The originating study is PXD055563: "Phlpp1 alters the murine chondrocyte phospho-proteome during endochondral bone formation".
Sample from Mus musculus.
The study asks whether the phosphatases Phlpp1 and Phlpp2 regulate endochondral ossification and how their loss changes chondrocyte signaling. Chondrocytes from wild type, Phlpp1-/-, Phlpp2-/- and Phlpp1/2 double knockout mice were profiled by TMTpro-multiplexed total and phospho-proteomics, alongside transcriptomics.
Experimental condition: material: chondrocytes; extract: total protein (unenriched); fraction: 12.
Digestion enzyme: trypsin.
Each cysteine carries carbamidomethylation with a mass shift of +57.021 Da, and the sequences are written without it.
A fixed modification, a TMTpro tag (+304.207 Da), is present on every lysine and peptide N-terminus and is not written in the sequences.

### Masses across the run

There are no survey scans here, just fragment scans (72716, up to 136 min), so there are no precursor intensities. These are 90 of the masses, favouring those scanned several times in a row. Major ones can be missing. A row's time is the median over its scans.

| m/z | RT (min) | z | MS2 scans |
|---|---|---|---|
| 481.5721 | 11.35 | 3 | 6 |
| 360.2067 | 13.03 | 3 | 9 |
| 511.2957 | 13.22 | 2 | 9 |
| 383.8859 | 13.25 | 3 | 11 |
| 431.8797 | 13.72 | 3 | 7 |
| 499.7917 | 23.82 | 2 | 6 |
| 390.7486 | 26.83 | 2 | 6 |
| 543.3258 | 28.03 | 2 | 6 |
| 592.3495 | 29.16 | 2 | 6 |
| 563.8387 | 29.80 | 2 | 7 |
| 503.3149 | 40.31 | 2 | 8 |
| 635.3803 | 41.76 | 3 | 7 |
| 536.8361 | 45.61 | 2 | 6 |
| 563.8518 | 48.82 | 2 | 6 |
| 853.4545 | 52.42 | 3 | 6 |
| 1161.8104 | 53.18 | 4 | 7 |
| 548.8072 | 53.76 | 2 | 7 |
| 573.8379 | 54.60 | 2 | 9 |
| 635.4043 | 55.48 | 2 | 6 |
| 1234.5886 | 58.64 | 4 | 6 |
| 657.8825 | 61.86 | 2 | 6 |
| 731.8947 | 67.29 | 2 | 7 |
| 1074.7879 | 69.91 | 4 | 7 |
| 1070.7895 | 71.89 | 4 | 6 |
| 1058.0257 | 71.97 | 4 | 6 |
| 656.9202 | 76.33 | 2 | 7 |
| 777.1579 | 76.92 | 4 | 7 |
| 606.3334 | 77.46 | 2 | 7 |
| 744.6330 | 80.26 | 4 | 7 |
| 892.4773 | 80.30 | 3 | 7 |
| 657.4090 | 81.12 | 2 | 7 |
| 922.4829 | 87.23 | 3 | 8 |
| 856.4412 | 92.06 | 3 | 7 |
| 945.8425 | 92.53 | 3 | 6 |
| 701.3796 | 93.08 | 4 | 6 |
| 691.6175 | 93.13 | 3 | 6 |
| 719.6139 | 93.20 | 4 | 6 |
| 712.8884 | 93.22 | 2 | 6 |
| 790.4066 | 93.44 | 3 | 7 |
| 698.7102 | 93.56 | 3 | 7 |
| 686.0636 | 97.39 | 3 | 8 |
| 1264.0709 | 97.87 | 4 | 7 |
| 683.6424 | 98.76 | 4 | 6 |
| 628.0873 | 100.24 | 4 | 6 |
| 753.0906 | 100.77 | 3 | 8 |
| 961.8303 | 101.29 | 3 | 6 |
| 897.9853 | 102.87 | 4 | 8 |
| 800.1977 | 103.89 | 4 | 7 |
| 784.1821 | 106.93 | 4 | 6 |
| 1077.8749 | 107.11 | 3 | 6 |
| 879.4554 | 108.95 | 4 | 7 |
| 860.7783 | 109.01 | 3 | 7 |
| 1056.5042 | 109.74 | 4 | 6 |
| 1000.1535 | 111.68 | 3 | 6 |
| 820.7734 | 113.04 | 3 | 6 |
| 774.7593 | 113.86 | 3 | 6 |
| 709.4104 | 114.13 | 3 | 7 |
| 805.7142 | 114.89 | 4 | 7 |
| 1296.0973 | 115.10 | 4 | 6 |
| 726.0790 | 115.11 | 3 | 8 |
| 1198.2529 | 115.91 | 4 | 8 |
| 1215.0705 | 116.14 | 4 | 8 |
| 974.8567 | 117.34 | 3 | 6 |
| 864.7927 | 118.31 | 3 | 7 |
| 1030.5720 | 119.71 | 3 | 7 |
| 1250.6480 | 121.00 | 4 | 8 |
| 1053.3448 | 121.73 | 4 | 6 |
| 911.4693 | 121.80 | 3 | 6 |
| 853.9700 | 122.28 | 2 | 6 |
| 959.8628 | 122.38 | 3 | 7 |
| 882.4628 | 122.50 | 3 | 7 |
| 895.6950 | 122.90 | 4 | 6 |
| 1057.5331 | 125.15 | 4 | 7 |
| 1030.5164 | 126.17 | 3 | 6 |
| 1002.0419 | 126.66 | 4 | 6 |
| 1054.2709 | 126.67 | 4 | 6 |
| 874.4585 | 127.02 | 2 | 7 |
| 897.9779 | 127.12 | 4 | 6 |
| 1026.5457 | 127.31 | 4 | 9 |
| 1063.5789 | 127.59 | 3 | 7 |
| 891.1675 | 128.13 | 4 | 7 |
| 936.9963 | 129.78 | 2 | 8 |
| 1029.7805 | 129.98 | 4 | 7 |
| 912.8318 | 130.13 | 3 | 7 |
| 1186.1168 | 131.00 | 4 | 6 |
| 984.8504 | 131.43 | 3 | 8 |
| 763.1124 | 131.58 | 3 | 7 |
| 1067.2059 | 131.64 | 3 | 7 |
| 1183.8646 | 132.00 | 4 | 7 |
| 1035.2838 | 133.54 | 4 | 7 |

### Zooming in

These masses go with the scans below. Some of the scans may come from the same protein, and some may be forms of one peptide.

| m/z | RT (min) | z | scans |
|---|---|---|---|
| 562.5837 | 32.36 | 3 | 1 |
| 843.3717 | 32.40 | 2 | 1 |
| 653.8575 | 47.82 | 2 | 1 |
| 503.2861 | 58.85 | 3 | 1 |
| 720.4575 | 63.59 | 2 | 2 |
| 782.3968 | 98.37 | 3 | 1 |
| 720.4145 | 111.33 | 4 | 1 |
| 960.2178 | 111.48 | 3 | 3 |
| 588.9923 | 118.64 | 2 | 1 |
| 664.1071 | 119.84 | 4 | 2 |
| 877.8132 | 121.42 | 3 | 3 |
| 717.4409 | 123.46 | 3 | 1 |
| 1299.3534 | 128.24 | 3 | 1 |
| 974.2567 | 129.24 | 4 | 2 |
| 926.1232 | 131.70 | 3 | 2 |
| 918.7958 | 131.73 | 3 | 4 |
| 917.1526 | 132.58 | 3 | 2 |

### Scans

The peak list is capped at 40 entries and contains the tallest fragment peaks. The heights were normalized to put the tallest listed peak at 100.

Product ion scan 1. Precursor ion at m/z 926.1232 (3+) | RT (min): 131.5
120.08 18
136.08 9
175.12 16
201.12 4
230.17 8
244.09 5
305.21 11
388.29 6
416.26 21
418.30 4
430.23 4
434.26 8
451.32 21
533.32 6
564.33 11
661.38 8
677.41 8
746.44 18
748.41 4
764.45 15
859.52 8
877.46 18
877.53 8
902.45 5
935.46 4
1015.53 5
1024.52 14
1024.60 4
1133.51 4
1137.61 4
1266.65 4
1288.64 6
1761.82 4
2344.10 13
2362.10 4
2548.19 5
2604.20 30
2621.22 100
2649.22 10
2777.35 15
Call: EVQSEFIEVMNEIWANDQIR plus a sodium ion in place of a proton (+21.982 Da), site not determined - 0.90
Explained peaks:
  175.12 y1 +R
  416.26 y3 +QI
  902.45 y7
  1015.53 y8 +I
  434.26 b1 +E
  533.32 b2 +V
  661.38 b3 +Q
  748.41 b4 +S
  877.46 b5 +E
  1024.52 b6 +F
  1137.61 b7 +I
  1288.64 b8 +E[Cation:Na]
  1761.82 b12
  120.08 imm. F
  305.21 whole tag

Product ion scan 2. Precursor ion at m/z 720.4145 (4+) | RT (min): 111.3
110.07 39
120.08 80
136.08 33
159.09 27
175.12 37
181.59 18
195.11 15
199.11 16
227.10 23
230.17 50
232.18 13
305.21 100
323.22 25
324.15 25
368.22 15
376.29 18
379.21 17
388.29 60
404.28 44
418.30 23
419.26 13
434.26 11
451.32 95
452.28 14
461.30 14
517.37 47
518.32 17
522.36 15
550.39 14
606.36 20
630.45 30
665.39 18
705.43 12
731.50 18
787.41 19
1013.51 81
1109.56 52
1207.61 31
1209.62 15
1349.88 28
Call: VLLTWKPPEPPPETSFIYR - 0.90
Explained peaks:
  175.12 y1 +R
  1109.56 y9
  404.28 b1 +V
  517.37 b2 +L
  630.45 b3 +L
  731.50 b4 +T
  1349.88 b6 +WK
  376.29 a1
  324.15 int. PPE
  120.08 imm. F
  136.08 imm. Y
  159.09 imm. W
  305.21 whole tag

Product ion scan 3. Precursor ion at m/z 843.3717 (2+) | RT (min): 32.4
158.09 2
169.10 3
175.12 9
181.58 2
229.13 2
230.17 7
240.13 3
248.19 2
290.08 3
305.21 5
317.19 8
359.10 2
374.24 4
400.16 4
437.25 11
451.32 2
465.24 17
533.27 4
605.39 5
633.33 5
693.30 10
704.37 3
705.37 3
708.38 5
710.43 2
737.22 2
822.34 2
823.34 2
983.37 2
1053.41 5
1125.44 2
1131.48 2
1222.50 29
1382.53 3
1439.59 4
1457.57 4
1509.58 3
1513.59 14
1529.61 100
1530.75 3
Call: CPAACECSEAAR - 0.99
Explained peaks:
  175.12 y1 +R
  317.19 y3 +AA
  533.27 y5 +SE
  693.30 y6 +C
  822.34 y7 +E
  1053.41 y9 +AC
  465.24 b1 +C
  633.33 b3 +PA
  704.37 b4 +A
  158.09 y1-NH3
  229.13 y2-NH3
  1222.50 b8-H2O
  437.25 a1
  240.13 int. PAA
  400.16 int. PAAC
  305.21 whole tag

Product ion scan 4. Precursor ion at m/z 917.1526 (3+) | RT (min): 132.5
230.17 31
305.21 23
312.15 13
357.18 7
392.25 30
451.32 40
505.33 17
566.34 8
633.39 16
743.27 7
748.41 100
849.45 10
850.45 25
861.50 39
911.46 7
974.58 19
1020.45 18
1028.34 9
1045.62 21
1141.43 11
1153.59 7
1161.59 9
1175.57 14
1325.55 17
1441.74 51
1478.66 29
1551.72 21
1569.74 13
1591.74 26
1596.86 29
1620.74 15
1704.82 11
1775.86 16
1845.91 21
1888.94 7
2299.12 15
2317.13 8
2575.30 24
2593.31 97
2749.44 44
Call: no confident match

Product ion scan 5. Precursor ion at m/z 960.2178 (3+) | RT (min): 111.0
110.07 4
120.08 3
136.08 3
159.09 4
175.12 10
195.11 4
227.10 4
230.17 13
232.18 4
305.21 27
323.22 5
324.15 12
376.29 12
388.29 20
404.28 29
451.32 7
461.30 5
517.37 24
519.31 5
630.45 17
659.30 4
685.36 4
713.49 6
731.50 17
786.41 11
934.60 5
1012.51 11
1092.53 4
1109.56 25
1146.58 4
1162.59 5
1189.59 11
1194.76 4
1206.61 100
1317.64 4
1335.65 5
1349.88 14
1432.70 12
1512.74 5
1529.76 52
The same neutral mass as scan 2, at another charge and at about the same time. The peaks in common include that scan's b1, b2, b3, b4, b6, y1 and y9.
Call: VLLTWKPPEPPPETSFIYR - 0.99
Explained peaks:
  175.12 y1 +R
  685.36 y5
  786.41 y6 +T
  1012.51 y8 +PE
  1109.56 y9 +P
  1206.61 y10 +P
  1335.65 y11 +E
  1432.70 y12 +P
  1529.76 y13 +P
  404.28 b1 +V
  517.37 b2 +L
  630.45 b3 +L
  731.50 b4 +T
  1349.88 b6 +WK
  1092.53 y9-NH3
  1189.59 y10-NH3
  1317.64 y11-H2O
  1512.74 y13-NH3
  713.49 b4-H2O
  376.29 a1
  195.11 int. PP
  227.10 int. PE
  324.15 int. PPE
  659.30 int. PPETSF
  120.08 imm. F
  136.08 imm. Y
  159.09 imm. W
  305.21 whole tag

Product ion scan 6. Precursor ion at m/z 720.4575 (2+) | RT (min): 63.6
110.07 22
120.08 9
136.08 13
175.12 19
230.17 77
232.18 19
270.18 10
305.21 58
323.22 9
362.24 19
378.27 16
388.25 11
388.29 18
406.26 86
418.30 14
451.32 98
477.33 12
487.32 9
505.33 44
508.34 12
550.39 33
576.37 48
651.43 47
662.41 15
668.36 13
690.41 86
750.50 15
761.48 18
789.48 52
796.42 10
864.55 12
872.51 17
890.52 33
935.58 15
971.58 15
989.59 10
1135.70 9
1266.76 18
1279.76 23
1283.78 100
Call: TVANVTVK - 0.99
Explained peaks:
  451.32 y1 +K
  550.39 y2 +V
  651.43 y3 +T
  750.50 y4 +V
  864.55 y5 +N
  935.58 y6 +A
  406.26 b1 +T
  505.33 b2 +V
  576.37 b3 +A
  690.41 b4 +N
  789.48 b5 +V
  890.52 b6 +T
  989.59 b7 +V
  487.32 b2-H2O
  872.51 b6-H2O
  971.58 b7-H2O
  378.27 a1
  477.33 a2
  662.41 a4
  761.48 a5
  305.21 whole tag

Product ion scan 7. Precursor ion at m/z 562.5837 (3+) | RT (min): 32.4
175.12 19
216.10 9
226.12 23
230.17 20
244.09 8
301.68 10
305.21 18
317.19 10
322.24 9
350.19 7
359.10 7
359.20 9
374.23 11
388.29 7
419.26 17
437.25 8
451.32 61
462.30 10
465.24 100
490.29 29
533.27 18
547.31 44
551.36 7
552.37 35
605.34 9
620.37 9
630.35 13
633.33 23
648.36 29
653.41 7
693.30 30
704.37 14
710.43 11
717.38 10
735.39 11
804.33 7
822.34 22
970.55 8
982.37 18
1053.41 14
Same neutral mass as scan 3, at another charge and at about the same time. The peaks in common include scan 3's b3, b4, y1, y3, y5, y6, y7 and y9.
Call: CPAACECSEAAR - 0.99
Explained peaks:
  175.12 y1 +R
  317.19 y3 +AA
  533.27 y5 +SE
  693.30 y6 +C
  822.34 y7 +E
  982.37 y8 +C
  1053.41 y9 +A
  465.24 b1 +C
  633.33 b3 +PA
  704.37 b4 +A
  804.33 y7-H2O
  437.25 a1
  605.34 a3
  305.21 whole tag
Another precursor seems to contribute: GGAGTSQDGTTK, charge 3, m/z 563.31; its peaks: b2 419.26, y1 451.32, b3 490.29, b4 547.31, y2 552.37, b5 648.36, y3 653.41, y4 710.43, b6 735.39

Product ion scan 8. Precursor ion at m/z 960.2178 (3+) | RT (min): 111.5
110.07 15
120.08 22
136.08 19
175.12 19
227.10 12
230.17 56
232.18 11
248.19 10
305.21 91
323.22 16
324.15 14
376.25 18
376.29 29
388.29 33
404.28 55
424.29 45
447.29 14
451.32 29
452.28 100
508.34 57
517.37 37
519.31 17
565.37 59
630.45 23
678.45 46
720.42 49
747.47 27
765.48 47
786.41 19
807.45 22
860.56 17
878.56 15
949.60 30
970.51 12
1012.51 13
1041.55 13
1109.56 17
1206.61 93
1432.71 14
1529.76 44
Same precursor as scan 5 and at about the same time. The peaks in common include scan 5's b3, y1, y6, y8, y9, y10, y12 and y13.
Call: VLLTWKPPEPPPETSFIYR - 0.99
Explained peaks:
  175.12 y1 +R
  786.41 y6
  1012.51 y8 +PE
  1109.56 y9 +P
  1206.61 y10 +P
  1432.71 y12 +PE
  1529.76 y13 +P
  404.28 b1 +V
  517.37 b2 +L
  630.45 b3 +L
  376.29 a1
  324.15 int. PPE
  120.08 imm. F
  136.08 imm. Y
  305.21 whole tag

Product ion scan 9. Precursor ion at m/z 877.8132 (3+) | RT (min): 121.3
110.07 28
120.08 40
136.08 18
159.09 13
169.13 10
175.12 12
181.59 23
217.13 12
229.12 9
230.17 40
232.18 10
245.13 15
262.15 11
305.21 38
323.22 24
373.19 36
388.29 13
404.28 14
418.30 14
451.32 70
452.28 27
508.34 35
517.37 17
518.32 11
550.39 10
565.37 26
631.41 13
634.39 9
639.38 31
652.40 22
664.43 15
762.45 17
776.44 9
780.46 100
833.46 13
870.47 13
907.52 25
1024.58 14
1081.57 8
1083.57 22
Call: FLSQPFQVAEVFTGHMGK - 0.99
Explained peaks:
  451.32 y1 +K
  508.34 y2 +G
  639.38 y3 +M
  776.44 y4 +H
  833.46 y5 +G
  1081.57 y7 +FT
  452.28 b1 +F
  565.37 b2 +L
  652.40 b3 +S
  780.46 b4 +Q
  1024.58 b6 +PF
  634.39 b3-H2O
  762.45 b4-H2O
  217.13 int. PF-CO
  229.12 int. EV
  245.13 int. PF
  373.19 int. QPF
  110.07 imm. H
  120.08 imm. F
  305.21 whole tag

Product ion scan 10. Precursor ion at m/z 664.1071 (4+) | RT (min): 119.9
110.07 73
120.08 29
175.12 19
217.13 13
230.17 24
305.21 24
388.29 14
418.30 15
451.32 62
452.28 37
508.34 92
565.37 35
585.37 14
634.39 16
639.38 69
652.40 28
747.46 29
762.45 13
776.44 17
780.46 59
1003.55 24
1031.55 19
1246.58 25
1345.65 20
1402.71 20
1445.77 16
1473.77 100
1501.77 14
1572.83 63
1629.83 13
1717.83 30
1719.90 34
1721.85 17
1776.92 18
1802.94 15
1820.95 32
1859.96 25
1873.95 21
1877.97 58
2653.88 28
Compared with scan 9, this peptide measures about 21.98 Da heavier. Shared peaks include that scan's b1, b2, b3, b4, y1, y2, y3 and y4.
Call: FLSQPFQVAEVFTGHMGK with a sodium ion in place of a proton (+21.982 Da); the site is not settled - 0.90
Explained peaks:
  451.32 y1 +K
  508.34 y2 +G
  639.38 y3 +M
  776.44 y4 +H
  1402.71 y10
  1501.77 y11 +V
  1629.83 y12 +Q
  1873.95 y14 +PF
  452.28 b1 +F
  565.37 b2 +L
  652.40 b3 +S
  780.46 b4 +Q
  1473.77 b10
  1572.83 b11 +V
  1719.90 b12 +F
  1820.95 b13 +T
  1877.97 b14 +G
  634.39 b3-H2O
  762.45 b4-H2O
  1802.94 b13-H2O
  1859.96 b14-H2O
  1445.77 a10
  110.07 imm. H
  120.08 imm. F
  305.21 whole tag

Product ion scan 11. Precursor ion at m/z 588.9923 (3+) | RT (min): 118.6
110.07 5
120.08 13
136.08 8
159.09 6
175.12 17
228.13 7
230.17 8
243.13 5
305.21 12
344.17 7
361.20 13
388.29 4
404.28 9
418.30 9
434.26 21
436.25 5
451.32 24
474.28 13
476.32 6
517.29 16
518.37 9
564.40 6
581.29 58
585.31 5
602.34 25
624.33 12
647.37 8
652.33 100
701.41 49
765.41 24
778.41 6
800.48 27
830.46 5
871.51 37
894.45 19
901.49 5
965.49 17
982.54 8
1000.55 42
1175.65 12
Call: EM[Oxidation]ALEAVVQLWR - 0.99
Explained peaks:
  175.12 y1 +R
  361.20 y2 +W
  474.28 y3 +L
  602.34 y4 +Q
  701.41 y5 +V
  800.48 y6 +V
  871.51 y7 +A
  1000.55 y8 +E
  434.26 b1 +E
  581.29 b2 +M[Oxidation]
  652.33 b3 +A
  765.41 b4 +L
  894.45 b5 +E
  965.49 b6 +A
  344.17 y2-NH3
  585.31 y4-NH3
  982.54 y8-H2O
  517.29 b2-CH4SO
  830.46 b5-CH4SO
  901.49 b6-CH4SO
  624.33 a3
  228.13 int. VQ
  243.13 int. LE
  159.09 imm. W
  305.21 whole tag

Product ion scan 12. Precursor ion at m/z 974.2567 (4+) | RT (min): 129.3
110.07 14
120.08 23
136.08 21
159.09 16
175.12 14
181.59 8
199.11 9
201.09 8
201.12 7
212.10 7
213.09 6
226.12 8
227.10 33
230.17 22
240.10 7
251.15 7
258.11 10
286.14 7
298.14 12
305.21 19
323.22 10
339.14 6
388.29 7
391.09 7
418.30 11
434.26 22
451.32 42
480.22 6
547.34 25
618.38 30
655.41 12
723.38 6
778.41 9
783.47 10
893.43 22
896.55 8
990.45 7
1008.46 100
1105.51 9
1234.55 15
Call: ELACDDPEAEQVALLAVDYLNNHLLQGFK - 0.90
Explained peaks:
  451.32 y1 +K
  655.41 y3 +GF
  783.47 y4 +Q
  896.55 y5 +L
  434.26 b1 +E
  547.34 b2 +L
  618.38 b3 +A
  778.41 b4 +C
  893.43 b5 +D
  1008.46 b6 +D
  1105.51 b7 +P
  1234.55 b8 +E
  990.45 b6-H2O
  199.11 int. PE-CO
  201.09 int. EA
  213.09 int. DP
  227.10 int. PE
  240.10 int. EQ-H2O
  251.15 int. HL
  258.11 int. EQ
  286.14 int. AVD
  298.14 int. PEA
  391.09 int. CDD
  110.07 imm. H
  120.08 imm. F
  136.08 imm. Y
  305.21 whole tag

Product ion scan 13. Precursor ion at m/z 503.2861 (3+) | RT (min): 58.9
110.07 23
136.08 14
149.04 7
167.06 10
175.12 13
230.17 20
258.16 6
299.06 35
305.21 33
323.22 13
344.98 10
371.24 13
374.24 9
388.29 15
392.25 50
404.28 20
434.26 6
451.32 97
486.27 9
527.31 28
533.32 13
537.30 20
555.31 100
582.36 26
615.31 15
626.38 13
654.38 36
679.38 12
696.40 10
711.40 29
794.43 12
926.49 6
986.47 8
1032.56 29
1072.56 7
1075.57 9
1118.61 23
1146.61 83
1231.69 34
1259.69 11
Call: SYVGTNMK - 0.99
Explained peaks:
  451.32 y1 +K
  582.36 y2 +M
  696.40 y3 +N
  392.25 b1 +S
  555.31 b2 +Y
  654.38 b3 +V
  711.40 b4 +G
  926.49 b6 +TN
  679.38 y3-NH3
  537.30 b2-H2O
  794.43 b5-H2O
  527.31 a2
  626.38 a3
  136.08 imm. Y
  305.21 whole tag

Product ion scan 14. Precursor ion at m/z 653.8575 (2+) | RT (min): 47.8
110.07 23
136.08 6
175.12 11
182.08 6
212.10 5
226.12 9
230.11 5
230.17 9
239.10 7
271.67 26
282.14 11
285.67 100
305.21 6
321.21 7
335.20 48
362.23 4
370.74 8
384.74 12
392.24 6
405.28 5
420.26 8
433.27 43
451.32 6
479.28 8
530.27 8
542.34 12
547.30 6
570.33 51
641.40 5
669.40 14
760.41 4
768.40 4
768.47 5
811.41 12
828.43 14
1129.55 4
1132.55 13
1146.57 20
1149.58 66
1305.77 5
Call: SSPPSPQFR - 0.90
Explained peaks:
  175.12 y1 +R
  547.30 y4 +PQF
  828.43 y7 +PPS
  392.24 b1 +S
  479.28 b2 +S
  760.41 b5 +PPS
  530.27 y4-NH3
  811.41 y7-NH3
  305.21 whole tag

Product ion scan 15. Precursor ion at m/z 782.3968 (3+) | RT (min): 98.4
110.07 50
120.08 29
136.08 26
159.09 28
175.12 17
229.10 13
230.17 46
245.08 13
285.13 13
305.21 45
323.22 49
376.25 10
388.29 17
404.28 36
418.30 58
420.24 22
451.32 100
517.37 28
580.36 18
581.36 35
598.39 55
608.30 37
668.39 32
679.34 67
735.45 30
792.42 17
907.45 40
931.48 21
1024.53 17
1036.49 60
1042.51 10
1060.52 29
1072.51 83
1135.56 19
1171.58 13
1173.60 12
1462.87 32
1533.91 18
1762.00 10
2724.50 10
Call: DGMALDEVWDSSHFK - 0.99
Explained peaks:
  451.32 y1 +K
  598.39 y2 +F
  735.45 y3 +H
  1024.53 y6 +DSS
  420.24 b1 +D
  608.30 b3 +GM
  679.34 b4 +A
  792.42 b5 +L
  907.45 b6 +D
  1036.49 b7 +E
  1135.56 b8 +V
  581.36 y2-NH3
  245.08 int. DE
  285.13 int. HF
  110.07 imm. H
  120.08 imm. F
  159.09 imm. W
  305.21 whole tag

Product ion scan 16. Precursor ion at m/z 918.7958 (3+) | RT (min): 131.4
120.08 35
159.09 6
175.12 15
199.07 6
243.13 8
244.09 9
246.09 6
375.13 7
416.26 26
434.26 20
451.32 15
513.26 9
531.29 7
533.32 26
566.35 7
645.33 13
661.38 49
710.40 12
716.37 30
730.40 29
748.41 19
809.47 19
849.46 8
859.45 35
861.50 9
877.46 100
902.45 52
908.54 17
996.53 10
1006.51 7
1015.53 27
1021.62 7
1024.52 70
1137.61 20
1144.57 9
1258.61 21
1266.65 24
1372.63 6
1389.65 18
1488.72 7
Compared with scan 1, this peptide measures about 21.98 Da lighter. Shared peaks include scan 1's b4, b5, b6, b7, y1, y3, y7 and y8. Moved by the same mass: that scan's b8 to 1266.65.
Call: EVQSEFIEVMNEIWANDQIR - 0.99
Explained peaks:
  175.12 y1 +R
  416.26 y3 +QI
  531.29 y4 +D
  645.33 y5 +N
  716.37 y6 +A
  902.45 y7 +W
  1015.53 y8 +I
  1144.57 y9 +E
  1258.61 y10 +N
  1389.65 y11 +M
  1488.72 y12 +V
  434.26 b1 +E
  533.32 b2 +V
  661.38 b3 +Q
  748.41 b4 +S
  877.46 b5 +E
  1024.52 b6 +F
  1137.61 b7 +I
  1266.65 b8 +E
  1372.63 y11-NH3
  730.40 b4-H2O
  859.45 b5-H2O
  1006.51 b6-H2O
  849.46 a5
  996.53 a6
  243.13 int. IE
  244.09 int. NE
  246.09 int. MN
  375.13 int. MNE
  120.08 imm. F
  159.09 imm. W

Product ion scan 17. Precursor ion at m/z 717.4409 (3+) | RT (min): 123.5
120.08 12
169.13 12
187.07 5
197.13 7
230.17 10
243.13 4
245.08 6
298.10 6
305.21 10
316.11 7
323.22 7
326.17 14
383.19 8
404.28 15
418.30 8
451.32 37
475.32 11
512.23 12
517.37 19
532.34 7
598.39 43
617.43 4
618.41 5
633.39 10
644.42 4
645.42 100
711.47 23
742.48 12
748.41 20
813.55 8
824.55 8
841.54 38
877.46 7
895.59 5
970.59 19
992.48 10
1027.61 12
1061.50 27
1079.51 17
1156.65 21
Call: VLQPVEGEVAILFK - 0.99
Explained peaks:
  451.32 y1 +K
  598.39 y2 +F
  711.47 y3 +L
  824.55 y4 +I
  895.59 y5 +A
  404.28 b1 +V
  517.37 b2 +L
  645.42 b3 +Q
  742.48 b4 +P
  841.54 b5 +V
  970.59 b6 +E
  1027.61 b7 +G
  1156.65 b8 +E
  617.43 a3
  813.55 a5
  169.13 int. PV-CO
  187.07 int. EG
  197.13 int. PV
  298.10 int. EGE-H2O
  316.11 int. EGE
  326.17 int. PVE
  383.19 int. PVEG
  512.23 int. PVEGE
  120.08 imm. F
  305.21 whole tag

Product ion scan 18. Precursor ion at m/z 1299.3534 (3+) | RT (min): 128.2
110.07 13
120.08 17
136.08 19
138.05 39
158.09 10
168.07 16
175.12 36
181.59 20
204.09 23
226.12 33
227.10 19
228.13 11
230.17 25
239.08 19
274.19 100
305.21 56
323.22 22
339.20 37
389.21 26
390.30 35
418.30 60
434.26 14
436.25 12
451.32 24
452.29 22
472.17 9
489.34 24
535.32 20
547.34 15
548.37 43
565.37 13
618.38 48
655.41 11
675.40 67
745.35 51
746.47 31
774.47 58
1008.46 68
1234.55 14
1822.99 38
Call: ELACDDPEAEQVALLAVDYLNNHLLQGFK picked at isotope +2 - 0.85 / other - 0.15
Explained peaks:
  451.32 y1 +K
  655.41 y3 +GF
  434.26 b1 +E
  547.34 b2 +L
  618.38 b3 +A
  1008.46 b6 +CDD
  1234.55 b8 +PE
  110.07 imm. H
  120.08 imm. F
  136.08 imm. Y
  305.21 whole tag

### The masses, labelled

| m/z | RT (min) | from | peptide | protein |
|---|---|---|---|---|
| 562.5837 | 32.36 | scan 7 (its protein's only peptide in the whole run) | CPAACECSEAAR | Tpbg (rests on one peptide) |
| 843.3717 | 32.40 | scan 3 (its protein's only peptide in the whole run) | CPAACECSEAAR | Tpbg (rests on one peptide) |
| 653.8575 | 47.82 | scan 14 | SSPPSPQFR | Ate1 |
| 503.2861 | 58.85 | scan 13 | SYVGTNMK | Gbf1 |
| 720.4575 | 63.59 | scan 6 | TVANVTVK | Obsl1 |
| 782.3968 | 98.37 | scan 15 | DGMALDEVWDSSHFK | Obsl1 |
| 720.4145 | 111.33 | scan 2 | VLLTWKPPEPPPETSFIYR | Obsl1 |
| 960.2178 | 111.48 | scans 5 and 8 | VLLTWKPPEPPPETSFIYR | Obsl1 |
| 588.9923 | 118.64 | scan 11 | EM[Oxidation]ALEAVVQLWR | Gbf1 |
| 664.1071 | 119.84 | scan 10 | FLSQPFQVAEVFTGHMGK with a sodium ion in place of a proton (+21.982 Da); the site is not settled | Atp5f1b |
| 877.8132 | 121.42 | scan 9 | FLSQPFQVAEVFTGHMGK | Atp5f1b |
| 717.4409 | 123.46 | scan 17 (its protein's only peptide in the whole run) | VLQPVEGEVAILFK | Alcam (rests on one peptide) |
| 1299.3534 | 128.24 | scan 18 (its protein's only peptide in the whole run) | ELACDDPEAEQVALLAVDYLNNHLLQGFK picked at isotope +2 | Ahsg (rests on one peptide) |
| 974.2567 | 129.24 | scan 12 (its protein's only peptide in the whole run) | ELACDDPEAEQVALLAVDYLNNHLLQGFK | Ahsg (rests on one peptide) |
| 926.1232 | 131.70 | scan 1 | EVQSEFIEVMNEIWANDQIR, carrying a sodium ion in place of a proton (+21.982 Da) at an undetermined site | Hadha |
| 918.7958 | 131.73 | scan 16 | EVQSEFIEVMNEIWANDQIR | Hadha |
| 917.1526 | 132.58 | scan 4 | not assigned | - |

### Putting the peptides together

- Scans 2, 5, 6, 8 and 15: 3 peptides of Obscurin-like protein 1 (Obsl1, D3YYU8). These scans cover residues 164-178, 420-427 and 534-552 of its 1804 residues.
- Scans 11 and 13: 2 peptides of Golgi-specific brefeldin A-resistance guanine nucleotide exchange factor 1 (Gbf1, Q6DFZ1). These scans cover residues 205-212 and 519-530 of its 1861 residues.